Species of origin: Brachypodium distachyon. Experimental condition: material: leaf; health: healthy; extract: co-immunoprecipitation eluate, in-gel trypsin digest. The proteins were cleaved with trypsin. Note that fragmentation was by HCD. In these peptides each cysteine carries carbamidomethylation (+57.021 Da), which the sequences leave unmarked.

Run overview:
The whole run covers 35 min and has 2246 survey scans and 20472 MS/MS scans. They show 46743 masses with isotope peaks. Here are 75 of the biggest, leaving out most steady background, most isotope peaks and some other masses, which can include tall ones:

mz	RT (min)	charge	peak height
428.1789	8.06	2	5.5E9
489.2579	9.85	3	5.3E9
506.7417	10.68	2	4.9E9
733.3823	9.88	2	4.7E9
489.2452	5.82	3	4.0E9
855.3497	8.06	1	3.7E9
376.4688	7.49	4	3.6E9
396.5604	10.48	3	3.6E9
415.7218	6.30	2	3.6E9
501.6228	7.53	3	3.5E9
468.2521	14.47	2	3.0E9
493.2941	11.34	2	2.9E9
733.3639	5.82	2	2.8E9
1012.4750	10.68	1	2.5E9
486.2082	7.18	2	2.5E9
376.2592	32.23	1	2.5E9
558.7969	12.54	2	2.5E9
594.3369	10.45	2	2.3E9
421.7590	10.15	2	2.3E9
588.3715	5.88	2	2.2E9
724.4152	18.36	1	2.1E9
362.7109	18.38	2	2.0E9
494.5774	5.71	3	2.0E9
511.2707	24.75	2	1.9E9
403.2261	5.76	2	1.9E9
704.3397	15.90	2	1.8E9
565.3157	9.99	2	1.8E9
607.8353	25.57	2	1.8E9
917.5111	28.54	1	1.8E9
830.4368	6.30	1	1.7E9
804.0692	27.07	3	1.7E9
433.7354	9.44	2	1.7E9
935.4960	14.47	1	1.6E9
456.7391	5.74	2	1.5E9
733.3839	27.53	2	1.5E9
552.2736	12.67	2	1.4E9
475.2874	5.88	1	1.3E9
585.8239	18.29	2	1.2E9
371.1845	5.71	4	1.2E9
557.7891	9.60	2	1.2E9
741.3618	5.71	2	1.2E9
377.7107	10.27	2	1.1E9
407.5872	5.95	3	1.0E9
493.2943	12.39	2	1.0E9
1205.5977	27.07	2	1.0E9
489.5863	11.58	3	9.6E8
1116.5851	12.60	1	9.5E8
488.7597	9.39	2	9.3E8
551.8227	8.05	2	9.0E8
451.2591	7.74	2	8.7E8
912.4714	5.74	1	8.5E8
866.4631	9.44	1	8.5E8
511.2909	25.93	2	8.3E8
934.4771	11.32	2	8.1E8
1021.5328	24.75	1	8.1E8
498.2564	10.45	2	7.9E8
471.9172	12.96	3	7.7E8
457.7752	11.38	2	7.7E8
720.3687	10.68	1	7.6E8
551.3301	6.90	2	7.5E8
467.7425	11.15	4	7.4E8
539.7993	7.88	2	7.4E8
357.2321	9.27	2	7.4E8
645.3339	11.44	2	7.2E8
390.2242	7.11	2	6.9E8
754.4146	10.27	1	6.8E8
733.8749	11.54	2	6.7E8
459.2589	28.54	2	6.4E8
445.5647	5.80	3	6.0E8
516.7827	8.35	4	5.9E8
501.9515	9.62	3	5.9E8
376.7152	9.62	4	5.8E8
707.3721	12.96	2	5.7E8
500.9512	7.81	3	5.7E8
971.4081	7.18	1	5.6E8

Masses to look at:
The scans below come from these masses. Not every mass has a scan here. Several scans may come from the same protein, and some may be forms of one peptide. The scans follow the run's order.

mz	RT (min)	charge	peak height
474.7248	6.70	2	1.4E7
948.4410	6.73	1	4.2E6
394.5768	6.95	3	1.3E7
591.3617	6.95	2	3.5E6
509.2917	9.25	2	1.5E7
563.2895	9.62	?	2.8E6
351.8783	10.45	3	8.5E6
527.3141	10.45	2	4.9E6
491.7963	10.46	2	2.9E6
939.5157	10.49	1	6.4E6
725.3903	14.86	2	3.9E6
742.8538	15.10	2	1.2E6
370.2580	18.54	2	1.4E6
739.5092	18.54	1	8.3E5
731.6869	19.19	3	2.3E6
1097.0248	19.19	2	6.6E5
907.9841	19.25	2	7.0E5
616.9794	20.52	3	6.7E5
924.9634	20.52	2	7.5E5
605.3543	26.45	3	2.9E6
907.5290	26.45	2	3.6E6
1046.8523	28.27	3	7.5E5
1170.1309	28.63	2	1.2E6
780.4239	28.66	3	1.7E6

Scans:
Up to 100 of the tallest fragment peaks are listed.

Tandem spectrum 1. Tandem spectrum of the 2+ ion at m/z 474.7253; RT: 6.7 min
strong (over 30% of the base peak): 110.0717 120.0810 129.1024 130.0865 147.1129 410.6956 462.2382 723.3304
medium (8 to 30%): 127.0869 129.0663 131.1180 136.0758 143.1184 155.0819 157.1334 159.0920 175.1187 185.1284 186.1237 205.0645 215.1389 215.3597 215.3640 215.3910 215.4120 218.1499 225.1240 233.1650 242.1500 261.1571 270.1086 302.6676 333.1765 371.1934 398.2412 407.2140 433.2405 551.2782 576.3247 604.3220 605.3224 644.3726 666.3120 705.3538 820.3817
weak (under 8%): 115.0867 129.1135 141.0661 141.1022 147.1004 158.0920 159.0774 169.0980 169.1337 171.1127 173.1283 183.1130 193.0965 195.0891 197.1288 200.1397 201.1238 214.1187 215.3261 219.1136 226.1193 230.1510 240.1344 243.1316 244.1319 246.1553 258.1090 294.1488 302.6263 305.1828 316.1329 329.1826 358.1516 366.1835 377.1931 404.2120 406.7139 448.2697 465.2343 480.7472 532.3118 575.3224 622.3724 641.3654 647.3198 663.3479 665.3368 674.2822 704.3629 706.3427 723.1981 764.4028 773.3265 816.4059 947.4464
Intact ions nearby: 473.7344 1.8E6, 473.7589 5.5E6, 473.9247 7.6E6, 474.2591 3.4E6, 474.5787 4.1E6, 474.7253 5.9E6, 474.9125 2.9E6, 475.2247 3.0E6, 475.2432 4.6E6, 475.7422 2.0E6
Fragment assignments: {"147.1129": "y1 +K", "333.1765": "y3 +GE", "404.2120": "y4 +A", "551.2782": "y5 +F", "666.3120": "y6 +D", "723.3304": "y7 +G", "820.3817": "y8 +P", "410.6956": "y8++", "129.0663": "b2 +GA", "226.1193": "b3 +P", "129.1024": "y1-H2O", "130.0865": "y1-NH3", "258.1090": "AGE internal", "270.1086": "PGD internal", "120.0810": "imm(F)"}
Best hit: GAPGDFAGEK, confident, 99%

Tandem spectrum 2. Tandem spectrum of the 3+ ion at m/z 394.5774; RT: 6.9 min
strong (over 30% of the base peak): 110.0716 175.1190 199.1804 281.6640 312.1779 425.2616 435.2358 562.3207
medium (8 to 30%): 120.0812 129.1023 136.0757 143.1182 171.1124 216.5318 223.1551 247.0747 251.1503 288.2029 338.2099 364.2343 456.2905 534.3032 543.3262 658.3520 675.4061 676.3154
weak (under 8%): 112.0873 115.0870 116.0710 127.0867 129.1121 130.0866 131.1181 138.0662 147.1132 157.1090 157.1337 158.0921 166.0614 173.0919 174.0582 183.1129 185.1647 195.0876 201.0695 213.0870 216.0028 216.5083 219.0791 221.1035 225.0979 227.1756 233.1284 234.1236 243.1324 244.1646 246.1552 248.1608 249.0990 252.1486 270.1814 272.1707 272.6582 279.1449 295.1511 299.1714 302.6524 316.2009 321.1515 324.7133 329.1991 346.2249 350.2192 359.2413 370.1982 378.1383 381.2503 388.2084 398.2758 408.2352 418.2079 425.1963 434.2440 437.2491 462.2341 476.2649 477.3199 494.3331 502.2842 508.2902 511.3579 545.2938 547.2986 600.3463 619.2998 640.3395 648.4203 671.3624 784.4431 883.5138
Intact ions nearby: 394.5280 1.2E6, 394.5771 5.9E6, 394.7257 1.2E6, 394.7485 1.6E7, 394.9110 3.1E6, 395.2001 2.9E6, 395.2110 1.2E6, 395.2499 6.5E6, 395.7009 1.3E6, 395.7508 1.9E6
Fragment assignments: {"175.1190": "y1 +R", "435.2358": "y3 +PY", "534.3032": "y4 +V", "671.3624": "y5 +H", "784.4431": "y6 +I", "883.5138": "y7 +V", "398.2758": "b4", "511.3579": "b5 +I", "648.4203": "b6 +H", "324.7133": "b6++", "157.1090": "y1-H2O", "158.0921": "y1-NH3", "418.2079": "y3-NH3", "183.1129": "b2-NH3", "381.2503": "b4-NH3", "494.3331": "b5-NH3", "316.2009": "b6-NH3++", "270.1814": "AVV internal", "350.2192": "VIH internal", "110.0716": "imm(H)", "112.0873": "imm(R-NH3)", "129.1121": "imm(R)", "136.0757": "imm(Y)"}
Best hit: KAVVIHVPYR, confident, 99%

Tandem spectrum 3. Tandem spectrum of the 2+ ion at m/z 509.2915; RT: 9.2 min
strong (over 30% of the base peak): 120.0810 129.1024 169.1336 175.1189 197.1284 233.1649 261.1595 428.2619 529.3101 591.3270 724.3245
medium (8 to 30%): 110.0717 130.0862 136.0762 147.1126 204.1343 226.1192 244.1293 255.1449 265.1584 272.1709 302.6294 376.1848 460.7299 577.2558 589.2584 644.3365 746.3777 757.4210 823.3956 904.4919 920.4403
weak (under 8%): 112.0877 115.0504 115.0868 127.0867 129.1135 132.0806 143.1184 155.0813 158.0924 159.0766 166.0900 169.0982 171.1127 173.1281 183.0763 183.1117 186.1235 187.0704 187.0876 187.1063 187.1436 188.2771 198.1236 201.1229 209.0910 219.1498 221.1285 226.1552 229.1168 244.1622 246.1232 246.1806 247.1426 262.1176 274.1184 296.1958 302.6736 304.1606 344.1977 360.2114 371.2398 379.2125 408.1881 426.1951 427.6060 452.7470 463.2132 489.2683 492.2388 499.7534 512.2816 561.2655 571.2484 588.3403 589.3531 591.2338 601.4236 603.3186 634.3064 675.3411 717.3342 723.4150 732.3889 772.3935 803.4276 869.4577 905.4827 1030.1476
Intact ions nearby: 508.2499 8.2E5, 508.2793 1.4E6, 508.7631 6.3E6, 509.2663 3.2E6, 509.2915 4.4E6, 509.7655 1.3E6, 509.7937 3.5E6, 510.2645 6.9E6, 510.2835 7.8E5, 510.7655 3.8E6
Fragment assignments: {"175.1189": "y1 +R", "304.1606": "y2 +E", "529.3101": "y4 +PK", "265.1584": "y4++", "644.3365": "y5 +D", "757.4210": "y6 +L", "379.2125": "y6++", "904.4919": "y7 +F", "452.7470": "y7++", "261.1595": "b2 +IF", "489.2683": "b4 +LD", "158.0924": "y1-NH3", "512.2816": "y4-NH3", "233.1649": "a2", "112.0877": "imm(R-NH3)", "120.0810": "imm(F)", "129.1135": "imm(R)"}
Best hit: IFLDPKER, confident, 98%
Probable second peptide in the scan: VPVFNSGDGK, charge 2, m/z 510.26; its peaks: y1 147.1126, b2 197.1284, y2 204.1343, b3 296.1958, y4 376.1848, y5 463.2132, y6 577.2558, y7 724.3245, y8 823.3956

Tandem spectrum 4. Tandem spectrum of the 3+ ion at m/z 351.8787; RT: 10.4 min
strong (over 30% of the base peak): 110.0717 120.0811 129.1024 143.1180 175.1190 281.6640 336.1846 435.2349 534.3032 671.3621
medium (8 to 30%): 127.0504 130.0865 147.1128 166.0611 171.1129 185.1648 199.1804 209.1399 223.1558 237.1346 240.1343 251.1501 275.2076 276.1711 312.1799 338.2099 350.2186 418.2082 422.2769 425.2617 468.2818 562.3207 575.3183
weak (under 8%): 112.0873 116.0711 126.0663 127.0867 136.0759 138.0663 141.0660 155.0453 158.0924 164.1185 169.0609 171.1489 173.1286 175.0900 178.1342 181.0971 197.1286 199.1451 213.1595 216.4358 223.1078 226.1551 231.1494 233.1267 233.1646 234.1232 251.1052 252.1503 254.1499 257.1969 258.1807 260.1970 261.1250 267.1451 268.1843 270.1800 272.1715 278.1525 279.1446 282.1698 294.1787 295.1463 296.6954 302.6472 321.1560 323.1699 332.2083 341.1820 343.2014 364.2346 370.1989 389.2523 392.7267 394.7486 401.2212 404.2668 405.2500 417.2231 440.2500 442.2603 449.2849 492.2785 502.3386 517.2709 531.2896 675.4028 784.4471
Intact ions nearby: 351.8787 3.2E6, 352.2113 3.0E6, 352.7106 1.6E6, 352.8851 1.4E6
Relative to scan 2, the neutral mass is about 128.10 Da lighter. Shared peaks include that scan's y1, y3, y4, y5 and y6. Shifted by that mass: that scan's b4 to 270.1800 (b3 here).
Fragment assignments: {"175.1190": "y1 +R", "435.2349": "y3 +PY", "534.3032": "y4 +V", "671.3621": "y5 +H", "336.1846": "y5++", "784.4471": "y6 +I", "392.7267": "y6++", "442.2603": "y7++ +V", "171.1129": "b2 +AV", "270.1800": "b3 +V", "158.0924": "y1-NH3", "321.1560": "y2-NH3", "417.2231": "y3-H2O", "418.2082": "y3-NH3", "143.1180": "a2", "350.2186": "VIH internal", "449.2849": "VVIH internal", "110.0717": "imm(H)", "112.0873": "imm(R-NH3)", "136.0759": "imm(Y)"}
Best hit: AVVIHVPYR, confident, 99%

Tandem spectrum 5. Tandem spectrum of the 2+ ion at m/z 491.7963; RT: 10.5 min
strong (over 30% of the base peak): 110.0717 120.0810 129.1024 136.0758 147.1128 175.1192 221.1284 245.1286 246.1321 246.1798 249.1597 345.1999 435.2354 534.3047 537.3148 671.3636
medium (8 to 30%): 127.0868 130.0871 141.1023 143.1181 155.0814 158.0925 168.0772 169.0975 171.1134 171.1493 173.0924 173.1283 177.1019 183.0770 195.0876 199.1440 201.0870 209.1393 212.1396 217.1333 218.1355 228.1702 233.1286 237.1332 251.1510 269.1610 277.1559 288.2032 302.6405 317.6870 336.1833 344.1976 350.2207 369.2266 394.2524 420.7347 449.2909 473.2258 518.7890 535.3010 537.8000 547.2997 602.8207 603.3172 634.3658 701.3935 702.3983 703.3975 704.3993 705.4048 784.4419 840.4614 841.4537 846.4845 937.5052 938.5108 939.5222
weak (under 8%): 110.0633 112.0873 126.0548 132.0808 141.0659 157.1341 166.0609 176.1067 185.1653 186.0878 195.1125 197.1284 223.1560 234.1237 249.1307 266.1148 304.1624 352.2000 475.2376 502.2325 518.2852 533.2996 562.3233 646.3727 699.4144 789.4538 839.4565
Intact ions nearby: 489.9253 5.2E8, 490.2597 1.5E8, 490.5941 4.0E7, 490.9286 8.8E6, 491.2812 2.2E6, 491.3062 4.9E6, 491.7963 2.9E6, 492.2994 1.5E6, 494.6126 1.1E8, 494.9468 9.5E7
Relative to scan 4, this peptide measures about 71.04 Da lighter. The peaks in common include that scan's y1, y3, y4, y5, y5++ and y6. Moved by the same mass: that scan's b3 to 199.1440 (b2 here).
Fragment assignments: {"175.1192": "y1 +R", "435.2354": "y3 +PY", "534.3047": "y4 +V", "671.3636": "y5 +H", "336.1833": "y5++", "784.4419": "y6 +I", "199.1440": "b2 +VV", "449.2909": "b4 +IH", "158.0925": "y1-NH3", "171.1493": "a2", "350.2207": "VIH internal", "110.0717": "imm(H)", "112.0873": "imm(R-NH3)", "136.0758": "imm(Y)"}
Best hit: VVIHVPYR, probable, 95%

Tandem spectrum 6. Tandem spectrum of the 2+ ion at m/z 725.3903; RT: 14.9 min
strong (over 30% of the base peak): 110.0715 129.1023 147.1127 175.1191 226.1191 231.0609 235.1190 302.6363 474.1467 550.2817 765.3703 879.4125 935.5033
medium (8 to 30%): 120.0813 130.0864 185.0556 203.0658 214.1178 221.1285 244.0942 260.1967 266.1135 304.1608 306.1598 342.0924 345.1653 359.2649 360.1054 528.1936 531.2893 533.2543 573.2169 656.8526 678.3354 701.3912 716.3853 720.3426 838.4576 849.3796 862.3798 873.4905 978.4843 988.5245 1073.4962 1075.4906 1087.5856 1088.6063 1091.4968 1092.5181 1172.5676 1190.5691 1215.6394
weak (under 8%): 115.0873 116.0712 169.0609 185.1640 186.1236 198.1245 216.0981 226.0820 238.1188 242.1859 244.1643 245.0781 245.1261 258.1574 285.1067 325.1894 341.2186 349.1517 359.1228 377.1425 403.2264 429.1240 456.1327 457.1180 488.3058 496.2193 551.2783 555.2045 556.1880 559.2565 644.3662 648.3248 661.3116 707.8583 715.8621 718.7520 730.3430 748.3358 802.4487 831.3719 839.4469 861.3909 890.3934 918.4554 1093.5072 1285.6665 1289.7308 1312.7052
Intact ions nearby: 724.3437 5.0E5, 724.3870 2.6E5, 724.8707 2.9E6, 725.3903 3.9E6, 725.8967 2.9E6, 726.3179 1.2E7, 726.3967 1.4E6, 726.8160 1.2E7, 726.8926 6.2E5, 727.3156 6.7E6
Fragment assignments: {"147.1127": "y1 +K", "260.1967": "y2 +I", "359.2649": "y3 +V", "488.3058": "y4 +E", "802.4487": "y7 +SNL", "873.4905": "y8 +A", "988.5245": "y9 +D", "1087.5856": "y10 +V", "1215.6394": "y11 +Q", "1312.7052": "y12 +P", "656.8526": "y12++", "235.1190": "b2 +HP", "849.3796": "b8", "1091.4968": "b10 +LE", "1190.5691": "b11 +V", "129.1023": "y1-H2O", "130.0864": "y1-NH3", "242.1859": "y2-H2O", "345.1653": "b3-H2O", "559.2565": "b5-H2O", "831.3719": "b8-H2O", "1073.4962": "b10-H2O", "1172.5676": "b11-H2O", "1285.6665": "b12-H2O", "716.3853": "prec-H2O++", "110.0715": "imm(H)"}
Best hit: HPQVDASNLEVIK, confident, 99%
Probable second peptide in the scan: DDENVNSQPFMR, charge 2, m/z 726.32; its peaks: y1 175.1191, b2 231.0609, y2 306.1598, b4 474.1467, y5 678.3354, y6 765.3703, y7 879.4125, y9 1092.5181

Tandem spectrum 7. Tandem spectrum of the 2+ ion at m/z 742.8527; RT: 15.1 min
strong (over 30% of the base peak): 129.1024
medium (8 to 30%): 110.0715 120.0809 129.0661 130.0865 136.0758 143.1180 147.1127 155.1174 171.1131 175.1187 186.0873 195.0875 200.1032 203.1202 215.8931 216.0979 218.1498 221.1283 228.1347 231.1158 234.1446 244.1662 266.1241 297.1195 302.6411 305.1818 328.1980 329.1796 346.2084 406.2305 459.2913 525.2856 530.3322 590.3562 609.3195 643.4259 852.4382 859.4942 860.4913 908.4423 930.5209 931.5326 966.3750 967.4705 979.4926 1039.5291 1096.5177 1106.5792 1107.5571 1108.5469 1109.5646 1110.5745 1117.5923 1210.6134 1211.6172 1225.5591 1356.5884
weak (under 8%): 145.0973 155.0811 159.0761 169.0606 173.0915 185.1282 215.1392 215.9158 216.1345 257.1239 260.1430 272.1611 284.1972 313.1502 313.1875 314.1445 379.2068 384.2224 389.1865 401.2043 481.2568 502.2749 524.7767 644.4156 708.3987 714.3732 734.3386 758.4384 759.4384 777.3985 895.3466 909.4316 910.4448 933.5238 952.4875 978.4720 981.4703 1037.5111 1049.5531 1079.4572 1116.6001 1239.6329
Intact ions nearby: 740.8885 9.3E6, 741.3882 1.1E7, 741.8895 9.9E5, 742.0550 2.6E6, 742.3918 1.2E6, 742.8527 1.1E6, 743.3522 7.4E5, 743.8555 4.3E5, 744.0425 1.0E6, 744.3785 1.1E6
Fragment assignments: {"147.1127": "y1 +K", "234.1446": "y2 +S", "305.1818": "y3 +A", "406.2305": "y4 +T", "590.3562": "y6 +AL", "852.4382": "y8 +FD", "967.4705": "y9 +D", "1096.5177": "y10 +E", "1225.5591": "y11 +E", "1356.5884": "y12 +M", "260.1430": "b2 +KM", "389.1865": "b3 +E", "895.3466": "b7", "966.3750": "b8 +A", "1079.4572": "b9 +L", "129.1024": "y1-H2O", "130.0865": "y1-NH3", "216.1345": "y2-H2O", "734.3386": "prec-NH3++", "401.2043": "DALT internal", "120.0809": "imm(F)"}
Best hit: KMEEDFDALTASK, confident, 99%

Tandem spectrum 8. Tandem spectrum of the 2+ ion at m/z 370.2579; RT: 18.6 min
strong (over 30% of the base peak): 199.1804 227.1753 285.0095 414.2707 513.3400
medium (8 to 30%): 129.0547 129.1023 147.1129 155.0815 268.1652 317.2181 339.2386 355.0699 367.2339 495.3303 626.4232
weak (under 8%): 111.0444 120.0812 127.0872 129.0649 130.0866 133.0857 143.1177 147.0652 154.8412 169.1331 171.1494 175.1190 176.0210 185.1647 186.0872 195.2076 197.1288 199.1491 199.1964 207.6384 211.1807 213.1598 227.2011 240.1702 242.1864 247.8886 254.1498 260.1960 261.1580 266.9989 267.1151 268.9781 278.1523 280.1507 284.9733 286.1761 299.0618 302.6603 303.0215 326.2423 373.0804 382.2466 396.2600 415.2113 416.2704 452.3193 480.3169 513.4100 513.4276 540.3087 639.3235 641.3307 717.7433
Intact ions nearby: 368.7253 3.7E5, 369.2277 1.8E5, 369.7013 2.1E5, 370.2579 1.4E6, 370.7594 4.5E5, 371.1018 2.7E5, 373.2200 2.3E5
Fragment assignments: {"147.1129": "y1 +K", "260.1960": "y2 +I", "317.2181": "y3 +G", "414.2707": "y4 +P", "207.6384": "y4++", "513.3400": "y5 +V", "626.4232": "y6 +L", "227.1753": "b2 +LL", "326.2423": "b3 +V", "480.3169": "b5 +PG", "129.1023": "y1-H2O", "130.0866": "y1-NH3", "242.1864": "y2-H2O", "396.2600": "y4-H2O", "199.1804": "a2", "452.3193": "a5", "127.0872": "PG-CO internal", "155.0815": "PG internal", "169.1331": "VP-CO internal", "185.1647": "LV-CO internal", "197.1288": "VP internal", "213.1598": "LV internal", "254.1498": "VPG internal", "268.1652": "PGI internal", "367.2339": "LVPG internal"}
Best hit: LLVPGIK, confident, 99%

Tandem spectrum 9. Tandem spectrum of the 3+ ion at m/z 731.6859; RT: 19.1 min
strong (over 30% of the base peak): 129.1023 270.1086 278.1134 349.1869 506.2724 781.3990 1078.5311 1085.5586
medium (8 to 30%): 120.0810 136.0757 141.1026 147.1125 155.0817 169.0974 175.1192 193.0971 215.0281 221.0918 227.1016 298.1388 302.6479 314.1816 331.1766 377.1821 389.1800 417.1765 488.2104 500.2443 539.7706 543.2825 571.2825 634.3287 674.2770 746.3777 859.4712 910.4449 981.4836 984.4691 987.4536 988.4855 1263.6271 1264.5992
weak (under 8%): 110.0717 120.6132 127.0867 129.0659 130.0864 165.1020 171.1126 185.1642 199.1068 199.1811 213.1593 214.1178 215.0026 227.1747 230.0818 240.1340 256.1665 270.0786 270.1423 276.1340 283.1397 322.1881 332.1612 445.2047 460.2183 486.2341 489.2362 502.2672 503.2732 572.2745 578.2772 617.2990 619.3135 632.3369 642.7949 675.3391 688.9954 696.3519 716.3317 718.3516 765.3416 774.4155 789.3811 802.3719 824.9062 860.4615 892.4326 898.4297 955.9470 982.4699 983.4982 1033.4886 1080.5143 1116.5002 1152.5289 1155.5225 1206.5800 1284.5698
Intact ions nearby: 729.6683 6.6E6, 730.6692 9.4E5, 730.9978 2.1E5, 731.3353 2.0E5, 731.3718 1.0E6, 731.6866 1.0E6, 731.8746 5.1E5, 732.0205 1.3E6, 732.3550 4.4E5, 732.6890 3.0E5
Fragment assignments: {"175.1192": "y1 +R", "322.1881": "y2 +F", "506.2724": "y4 +PS", "634.3287": "y5 +Q", "781.3990": "y6 +F", "910.4449": "y7 +E", "981.4836": "y8 +A", "1078.5311": "y9 +P", "539.7706": "y9++", "1206.5800": "y11 +GA", "1263.6271": "y12 +G", "696.3519": "y13++ +K", "789.3811": "y15++ +GE", "824.9062": "y16++ +A", "898.4297": "y17++ +F", "955.9470": "y18++ +D", "984.4691": "y19++ +G", "688.9954": "y20+++ +P", "129.0659": "b2 +GA", "283.1397": "b4 +PG", "987.4536": "b11", "617.2990": "y5-NH3", "892.4326": "y7-H2O", "240.1340": "APA internal", "270.1086": "PGD internal", "276.1340": "FAG internal", "298.1388": "PAE internal", "314.1816": "KGGA internal", "332.1612": "PSF internal", "417.1765": "PGDF internal", "445.2047": "PAEF internal", "460.2183": "FQPS internal", "488.2104": "PGDFA internal", "120.0810": "imm(F)"}
Best hit: GAPGDFAGEKGGAPAEFQPSFR, confident, 99%

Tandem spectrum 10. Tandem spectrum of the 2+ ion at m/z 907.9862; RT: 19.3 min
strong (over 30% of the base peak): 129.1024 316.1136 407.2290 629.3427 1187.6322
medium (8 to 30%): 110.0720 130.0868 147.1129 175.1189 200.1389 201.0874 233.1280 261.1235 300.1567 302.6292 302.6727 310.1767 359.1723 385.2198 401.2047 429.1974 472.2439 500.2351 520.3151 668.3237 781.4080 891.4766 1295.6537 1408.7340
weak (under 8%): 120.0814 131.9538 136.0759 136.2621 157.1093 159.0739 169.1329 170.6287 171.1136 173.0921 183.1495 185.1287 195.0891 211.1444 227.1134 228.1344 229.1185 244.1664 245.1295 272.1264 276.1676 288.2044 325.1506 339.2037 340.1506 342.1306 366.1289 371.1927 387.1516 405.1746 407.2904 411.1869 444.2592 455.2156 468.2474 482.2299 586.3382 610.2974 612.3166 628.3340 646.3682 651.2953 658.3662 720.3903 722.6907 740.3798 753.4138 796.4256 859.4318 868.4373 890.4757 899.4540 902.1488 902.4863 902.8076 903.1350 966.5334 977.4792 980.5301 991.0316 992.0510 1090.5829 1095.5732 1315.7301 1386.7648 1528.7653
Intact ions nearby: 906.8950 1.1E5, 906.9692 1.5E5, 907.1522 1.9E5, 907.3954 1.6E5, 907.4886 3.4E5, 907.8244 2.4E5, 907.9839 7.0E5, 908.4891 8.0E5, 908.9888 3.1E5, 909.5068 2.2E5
Fragment assignments: {"147.1129": "y1 +K", "310.1767": "y2 +Y", "407.2290": "y3 +P", "520.3151": "y4 +I", "720.3903": "y6 +AE", "1090.5829": "y9 +LQE", "1187.6322": "y10 +P", "1315.7301": "y11 +K", "658.3662": "y11++", "1386.7648": "y12 +A", "201.0874": "b2 +AE", "316.1136": "b3 +D", "429.1974": "b4 +L", "500.2351": "b5 +A", "628.3340": "b6 +K", "966.5334": "b9 +PLQ", "1095.5732": "b10 +E", "1295.6537": "b12 +AE", "1408.7340": "b13 +I", "129.1024": "y1-H2O", "130.0868": "y1-NH3", "411.1869": "b4-H2O", "482.2299": "b5-H2O", "173.0921": "a2", "401.2047": "a4", "472.2439": "a5", "183.1495": "PL-CO internal", "185.1287": "LA internal", "200.1389": "AK internal", "211.1444": "PL internal", "229.1185": "DL internal", "233.1280": "PY-CO internal", "261.1235": "PY internal", "300.1567": "DLA internal", "339.2037": "PLQ internal", "371.1927": "LQE internal", "468.2474": "PLQE internal", "668.3237": "PLQEAE internal", "136.0759": "imm(Y)"}
Best hit: AEDLAKPLQEAEIPYK, confident, 99%

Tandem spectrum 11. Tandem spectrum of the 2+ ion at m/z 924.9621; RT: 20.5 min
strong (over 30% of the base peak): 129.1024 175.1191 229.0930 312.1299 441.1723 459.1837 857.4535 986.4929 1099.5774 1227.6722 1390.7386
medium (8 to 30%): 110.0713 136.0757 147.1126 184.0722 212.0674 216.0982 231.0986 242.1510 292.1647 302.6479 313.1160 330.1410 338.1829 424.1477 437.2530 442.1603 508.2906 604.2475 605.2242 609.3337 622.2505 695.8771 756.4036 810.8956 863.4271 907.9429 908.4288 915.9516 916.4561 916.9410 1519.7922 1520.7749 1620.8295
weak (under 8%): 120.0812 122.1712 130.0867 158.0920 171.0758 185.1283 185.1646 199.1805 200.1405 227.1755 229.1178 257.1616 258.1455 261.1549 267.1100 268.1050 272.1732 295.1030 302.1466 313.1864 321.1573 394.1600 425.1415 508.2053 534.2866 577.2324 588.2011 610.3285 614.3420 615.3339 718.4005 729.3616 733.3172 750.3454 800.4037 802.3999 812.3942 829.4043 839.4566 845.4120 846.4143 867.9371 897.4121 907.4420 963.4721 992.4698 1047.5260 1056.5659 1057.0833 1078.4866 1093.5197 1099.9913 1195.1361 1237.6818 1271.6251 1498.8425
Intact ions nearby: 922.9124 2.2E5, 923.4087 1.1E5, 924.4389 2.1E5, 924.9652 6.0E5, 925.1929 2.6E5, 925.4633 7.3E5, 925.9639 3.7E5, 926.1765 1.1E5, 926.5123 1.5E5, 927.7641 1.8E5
Fragment assignments: {"175.1191": "y1 +R", "338.1829": "y2 +Y", "437.2530": "y3 +V", "508.2906": "y4 +A", "609.3337": "y5 +T", "756.4036": "y6 +F", "857.4535": "y7 +T", "986.4929": "y8 +E", "1099.5774": "y9 +L", "1227.6722": "y10 +K", "614.3420": "y10++", "1390.7386": "y11 +Y", "695.8771": "y11++", "1519.7922": "y12 +E", "1620.8295": "y13 +T", "867.9371": "y14++ +N", "229.0930": "b2 +NN", "330.1410": "b3 +T", "459.1837": "b4 +E", "622.2505": "b5 +Y", "750.3454": "b6 +K", "863.4271": "b7 +L", "992.4698": "b8 +E", "1093.5197": "b9 +T", "158.0920": "y1-NH3", "321.1573": "y2-NH3", "802.3999": "y13-NH3++", "212.0674": "b2-NH3", "312.1299": "b3-H2O", "313.1160": "b3-NH3", "441.1723": "b4-H2O", "442.1603": "b4-NH3", "605.2242": "b5-NH3", "733.3172": "b6-NH3", "845.4120": "b7-H2O", "302.1466": "a3", "915.9516": "prec-H2O++", "916.4561": "prec-NH3++", "216.0982": "NT internal", "231.0986": "TE internal", "292.1647": "YK internal", "394.1600": "TEY internal", "508.2053": "NTEY internal", "120.0812": "imm(F)", "136.0757": "imm(Y)", "846.4143": "b7-H2O isotope"}
Best hit: NNTEYKLETFTAVYR, confident, 99%

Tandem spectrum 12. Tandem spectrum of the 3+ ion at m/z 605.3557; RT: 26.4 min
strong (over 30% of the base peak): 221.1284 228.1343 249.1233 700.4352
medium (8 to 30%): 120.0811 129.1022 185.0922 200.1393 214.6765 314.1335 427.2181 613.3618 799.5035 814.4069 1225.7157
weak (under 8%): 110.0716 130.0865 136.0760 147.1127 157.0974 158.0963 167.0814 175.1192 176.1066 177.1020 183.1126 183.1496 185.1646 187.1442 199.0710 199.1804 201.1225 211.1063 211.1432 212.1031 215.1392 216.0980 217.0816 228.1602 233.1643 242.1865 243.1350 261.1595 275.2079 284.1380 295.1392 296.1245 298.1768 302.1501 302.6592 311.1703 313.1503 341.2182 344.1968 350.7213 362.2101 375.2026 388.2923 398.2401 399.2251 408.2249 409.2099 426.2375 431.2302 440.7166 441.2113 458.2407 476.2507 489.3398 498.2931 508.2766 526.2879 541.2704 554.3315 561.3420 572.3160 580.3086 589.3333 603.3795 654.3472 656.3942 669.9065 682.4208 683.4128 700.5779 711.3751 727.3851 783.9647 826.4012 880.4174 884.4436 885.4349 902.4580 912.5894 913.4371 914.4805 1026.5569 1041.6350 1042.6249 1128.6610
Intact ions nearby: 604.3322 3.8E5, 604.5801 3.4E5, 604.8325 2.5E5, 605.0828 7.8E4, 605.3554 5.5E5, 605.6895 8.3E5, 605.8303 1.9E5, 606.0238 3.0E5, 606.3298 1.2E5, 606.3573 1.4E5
Fragment assignments: {"147.1127": "y1 +K", "275.2079": "y2 +K", "388.2923": "y3 +L", "489.3398": "y4 +T", "603.3795": "y5 +N", "700.4352": "y6 +P", "350.7213": "y6++", "799.5035": "y7 +V", "912.5894": "y8 +I", "1041.6350": "y9 +E", "1128.6610": "y10 +S", "1225.7157": "y11 +P", "613.3618": "y11++", "669.9065": "y12++ +L", "249.1233": "b2 +TF", "362.2101": "b3 +L", "476.2507": "b4 +N", "589.3333": "b5 +L", "902.4580": "b8 +PSE", "129.1022": "y1-H2O", "130.0865": "y1-NH3", "682.4208": "y6-H2O", "683.4128": "y6-NH3", "344.1968": "b3-H2O", "458.2407": "b4-H2O", "884.4436": "b8-H2O", "885.4349": "b8-NH3", "221.1284": "a2", "561.3420": "a5", "157.0974": "PS-CO internal", "167.0814": "PS-H2O internal", "183.1496": "LP-CO internal", "185.0922": "PS internal", "187.1442": "TL-CO internal", "199.0710": "SE-H2O internal", "200.1393": "LN-CO internal", "211.1432": "LP internal", "212.1031": "PN internal", "215.1392": "TL internal", "216.0980": "NT internal", "217.0816": "SE internal", "228.1343": "LN internal", "233.1643": "FL-CO internal", "242.1865": "LK internal", "243.1350": "EI internal", "261.1595": "FL internal", "295.1392": "PNT-H2O internal", "296.1245": "PSE-H2O internal", "298.1768": "LPS internal", "311.1703": "VPN internal", "313.1503": "PNT internal", "314.1335": "PSE internal", "341.2182": "LNL internal", "375.2026": "FLN internal", "426.2375": "PNTL internal", "427.2181": "LPSE internal", "526.2879": "PSEIV internal", "554.3315": "PNTLK internal", "120.0811": "imm(F)"}
Best hit: TFLNLPSEIVPNTLKK, confident, 99%

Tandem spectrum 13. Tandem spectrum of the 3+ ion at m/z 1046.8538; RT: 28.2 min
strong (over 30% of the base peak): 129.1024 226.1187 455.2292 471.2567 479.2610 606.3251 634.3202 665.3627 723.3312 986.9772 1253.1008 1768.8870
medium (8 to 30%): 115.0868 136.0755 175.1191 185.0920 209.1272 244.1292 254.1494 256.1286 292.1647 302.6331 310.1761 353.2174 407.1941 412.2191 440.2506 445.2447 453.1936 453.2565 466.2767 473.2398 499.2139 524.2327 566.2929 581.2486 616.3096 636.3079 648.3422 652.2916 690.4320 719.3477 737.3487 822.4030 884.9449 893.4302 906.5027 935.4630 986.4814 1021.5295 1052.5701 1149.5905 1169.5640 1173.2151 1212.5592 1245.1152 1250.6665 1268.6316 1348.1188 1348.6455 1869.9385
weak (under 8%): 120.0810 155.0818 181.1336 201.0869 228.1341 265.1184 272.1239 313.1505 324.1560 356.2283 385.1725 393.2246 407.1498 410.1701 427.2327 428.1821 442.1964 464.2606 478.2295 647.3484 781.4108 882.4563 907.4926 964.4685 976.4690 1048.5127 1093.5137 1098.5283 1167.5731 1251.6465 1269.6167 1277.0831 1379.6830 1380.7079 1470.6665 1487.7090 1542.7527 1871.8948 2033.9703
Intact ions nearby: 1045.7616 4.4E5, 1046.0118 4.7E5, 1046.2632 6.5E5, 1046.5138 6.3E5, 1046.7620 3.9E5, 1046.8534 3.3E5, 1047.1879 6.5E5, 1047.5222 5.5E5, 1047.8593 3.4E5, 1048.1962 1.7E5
Fragment assignments: no ion series assigned
Best hit: no confident match

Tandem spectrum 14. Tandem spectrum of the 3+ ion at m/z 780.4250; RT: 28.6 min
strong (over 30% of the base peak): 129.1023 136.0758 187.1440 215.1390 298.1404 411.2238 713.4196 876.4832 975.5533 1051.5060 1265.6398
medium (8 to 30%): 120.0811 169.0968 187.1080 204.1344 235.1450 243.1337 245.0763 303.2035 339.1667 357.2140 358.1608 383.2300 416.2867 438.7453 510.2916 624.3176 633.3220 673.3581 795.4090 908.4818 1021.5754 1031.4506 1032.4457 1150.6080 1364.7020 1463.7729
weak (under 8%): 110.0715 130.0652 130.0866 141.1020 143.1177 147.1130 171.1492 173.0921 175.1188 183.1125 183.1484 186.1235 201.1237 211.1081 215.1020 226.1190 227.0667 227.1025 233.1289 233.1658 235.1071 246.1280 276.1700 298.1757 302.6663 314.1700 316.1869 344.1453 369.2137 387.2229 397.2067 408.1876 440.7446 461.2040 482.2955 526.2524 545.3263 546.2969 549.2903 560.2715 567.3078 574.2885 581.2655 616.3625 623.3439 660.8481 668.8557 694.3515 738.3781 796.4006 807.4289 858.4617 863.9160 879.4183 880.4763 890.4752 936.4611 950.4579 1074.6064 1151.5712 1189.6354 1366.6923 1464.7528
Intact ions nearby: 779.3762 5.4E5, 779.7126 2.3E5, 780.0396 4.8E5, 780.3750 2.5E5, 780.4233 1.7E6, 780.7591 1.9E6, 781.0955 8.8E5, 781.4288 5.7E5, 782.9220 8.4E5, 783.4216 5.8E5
Fragment assignments: {"147.1130": "y1 +K", "204.1344": "y2 +G", "303.2035": "y3 +V", "416.2867": "y4 +I", "545.3263": "y5 +E", "616.3625": "y6 +A", "713.4196": "y7 +P", "357.2140": "y7++", "876.4832": "y8 +Y", "438.7453": "y8++", "975.5533": "y9 +V", "1074.6064": "y10 +V", "1189.6354": "y11 +D", "215.1390": "b2 +TL", "316.1869": "b3 +T", "387.2229": "b4 +A", "623.3439": "b6 +VH", "738.3781": "b7 +D", "795.4090": "b8 +G", "908.4818": "b9 +I", "1021.5754": "b10 +L", "1150.6080": "b11 +E", "1265.6398": "b12 +D", "633.3220": "b12++", "1364.7020": "b13 +V", "1463.7729": "b14 +V", "129.1023": "y1-H2O", "130.0866": "y1-NH3", "186.1235": "y2-H2O", "187.1080": "y2-NH3", "858.4617": "y8-H2O", "298.1757": "b3-H2O", "369.2137": "b4-H2O", "890.4752": "b9-H2O", "624.3176": "b12-H2O++", "187.1440": "a2", "141.1020": "PA-CO internal", "169.0968": "PA internal", "173.0921": "TA internal", "215.1020": "DV internal", "227.0667": "ED-H2O internal", "243.1337": "LE internal", "245.0763": "ED internal", "298.1404": "PAE internal", "314.1700": "DVV internal", "344.1453": "EDV internal", "358.1608": "LED internal", "411.2238": "PAEI internal", "461.2040": "YPAE internal", "510.2916": "PAEIV internal", "110.0715": "imm(H)", "136.0758": "imm(Y)"}
Best hit: TLTAVHDGILEDVVYPAEIVGK, confident, 99%

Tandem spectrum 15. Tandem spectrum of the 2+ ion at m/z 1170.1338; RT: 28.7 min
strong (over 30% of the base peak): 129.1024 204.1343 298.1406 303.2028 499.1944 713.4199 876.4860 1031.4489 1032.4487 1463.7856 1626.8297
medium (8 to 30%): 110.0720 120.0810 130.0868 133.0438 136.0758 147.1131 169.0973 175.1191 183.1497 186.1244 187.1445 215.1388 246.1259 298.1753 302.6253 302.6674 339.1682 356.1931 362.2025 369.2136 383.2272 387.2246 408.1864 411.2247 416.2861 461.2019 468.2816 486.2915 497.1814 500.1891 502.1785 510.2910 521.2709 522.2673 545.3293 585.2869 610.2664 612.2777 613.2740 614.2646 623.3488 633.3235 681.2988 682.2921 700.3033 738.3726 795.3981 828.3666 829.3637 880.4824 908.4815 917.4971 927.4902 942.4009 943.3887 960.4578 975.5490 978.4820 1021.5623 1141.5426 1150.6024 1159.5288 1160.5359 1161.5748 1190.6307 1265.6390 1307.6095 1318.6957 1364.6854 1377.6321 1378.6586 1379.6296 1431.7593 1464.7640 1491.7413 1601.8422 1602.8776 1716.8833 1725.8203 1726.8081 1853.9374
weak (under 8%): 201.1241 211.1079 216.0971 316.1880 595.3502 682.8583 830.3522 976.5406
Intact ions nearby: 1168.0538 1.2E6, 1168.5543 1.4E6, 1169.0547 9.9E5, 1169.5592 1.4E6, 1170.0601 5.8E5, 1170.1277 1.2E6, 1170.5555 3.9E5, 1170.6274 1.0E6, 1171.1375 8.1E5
The same neutral mass as scan 14, at another charge and at about the same time. The peaks in common include that scan's y1, y2, y3, y4, y5, y7, y8 and y9.
Fragment assignments: {"147.1131": "y1 +K", "204.1343": "y2 +G", "303.2028": "y3 +V", "416.2861": "y4 +I", "545.3293": "y5 +E", "713.4199": "y7 +PA", "876.4860": "y8 +Y", "975.5490": "y9 +V", "1318.6957": "y12 +EDV", "1431.7593": "y13 +L", "1716.8833": "y16 +DGI", "1853.9374": "y17 +H", "927.4902": "y17++", "215.1388": "b2 +TL", "316.1880": "b3 +T", "387.2246": "b4 +A", "486.2915": "b5 +V", "623.3488": "b6 +H", "738.3726": "b7 +D", "795.3981": "b8 +G", "908.4815": "b9 +I", "1021.5623": "b10 +L", "1150.6024": "b11 +E", "1265.6390": "b12 +D", "633.3235": "b12++", "1364.6854": "b13 +V", "682.8583": "b13++", "1463.7856": "b14 +V", "1626.8297": "b15 +Y", "129.1024": "y1-H2O", "130.0868": "y1-NH3", "186.1244": "y2-H2O", "298.1753": "b3-H2O", "369.2136": "b4-H2O", "468.2816": "b5-H2O", "187.1445": "a2", "880.4824": "a9", "298.1406": "PAE internal", "411.2247": "PAEI internal", "461.2019": "YPAE internal", "510.2910": "PAEIV internal", "110.0720": "imm(H)", "136.0758": "imm(Y)"}
Best hit: TLTAVHDGILEDVVYPAEIVGK, confident, 99%

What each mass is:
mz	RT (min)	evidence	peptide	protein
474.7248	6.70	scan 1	GAPGDFAGEK	Plectin/eS10 N-terminal domain-containing protein (A0A0Q3KKK7)
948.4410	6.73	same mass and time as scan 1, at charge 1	GAPGDFAGEK	Plectin/eS10 N-terminal domain-containing protein (A0A0Q3KKK7)
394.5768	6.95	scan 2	KAVVIHVPYR	40S ribosomal protein S7 (I1H6F7)
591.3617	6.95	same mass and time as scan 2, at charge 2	KAVVIHVPYR	40S ribosomal protein S7 (I1H6F7)
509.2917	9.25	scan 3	IFLDPKER	40S ribosomal protein S7 (I1H6F7)
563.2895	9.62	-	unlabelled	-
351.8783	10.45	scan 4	AVVIHVPYR	40S ribosomal protein S7 (I1H6F7)
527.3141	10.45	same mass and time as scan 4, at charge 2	AVVIHVPYR	40S ribosomal protein S7 (I1H6F7)
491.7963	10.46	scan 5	VVIHVPYR	40S ribosomal protein S7 (I1H6F7)
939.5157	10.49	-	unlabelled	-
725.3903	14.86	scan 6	HPQVDASNLEVIK	Plectin/eS10 N-terminal domain-containing protein (A0A0Q3KKK7)
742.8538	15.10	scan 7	KMEEDFDALTASK	UspA domain-containing protein (I1GTM0)
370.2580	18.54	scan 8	LLVPGIK	hydroxyacylglutathione hydrolase (I1H5U9)
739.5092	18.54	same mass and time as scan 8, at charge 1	LLVPGIK	hydroxyacylglutathione hydrolase (I1H5U9)
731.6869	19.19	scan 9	GAPGDFAGEKGGAPAEFQPSFR	Plectin/eS10 N-terminal domain-containing protein (A0A0Q3KKK7)
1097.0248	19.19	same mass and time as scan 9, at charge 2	GAPGDFAGEKGGAPAEFQPSFR	Plectin/eS10 N-terminal domain-containing protein (A0A0Q3KKK7)
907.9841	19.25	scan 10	AEDLAKPLQEAEIPYK	UspA domain-containing protein (I1GTM0)
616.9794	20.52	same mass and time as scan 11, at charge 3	NNTEYKLETFTAVYR	40S ribosomal protein S7 (I1H6F7)
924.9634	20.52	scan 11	NNTEYKLETFTAVYR	40S ribosomal protein S7 (I1H6F7)
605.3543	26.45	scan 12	TFLNLPSEIVPNTLKK	Plectin/eS10 N-terminal domain-containing protein (A0A0Q3KKK7)
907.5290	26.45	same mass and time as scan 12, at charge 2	TFLNLPSEIVPNTLKK	Plectin/eS10 N-terminal domain-containing protein (A0A0Q3KKK7)
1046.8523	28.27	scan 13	unlabelled	-
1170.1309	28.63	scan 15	TLTAVHDGILEDVVYPAEIVGK	40S ribosomal protein S7 (I1H6F7)
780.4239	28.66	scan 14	TLTAVHDGILEDVVYPAEIVGK	40S ribosomal protein S7 (I1H6F7)

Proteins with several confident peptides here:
- Scans 1, 6, 9 and 12: 4 peptides of Plectin/eS10 N-terminal domain-containing protein (LOC100825191, A0A0Q3KKK7). These scans cover residues 76-88, 122-137 and 180-201 of its 225 residues.
- Scans 2, 3, 4, 5, 11, 14 and 15: 6 peptides of 40S ribosomal protein S7 (LOC100822161, I1H6F7). These scans cover residues 59-68, 118-139 and 153-175 of its 192 residues.
- Scans 7 and 10: 2 peptides of UspA domain-containing protein (LOC100824886, I1GTM0). These scans cover residues 121-149 of its 257 residues.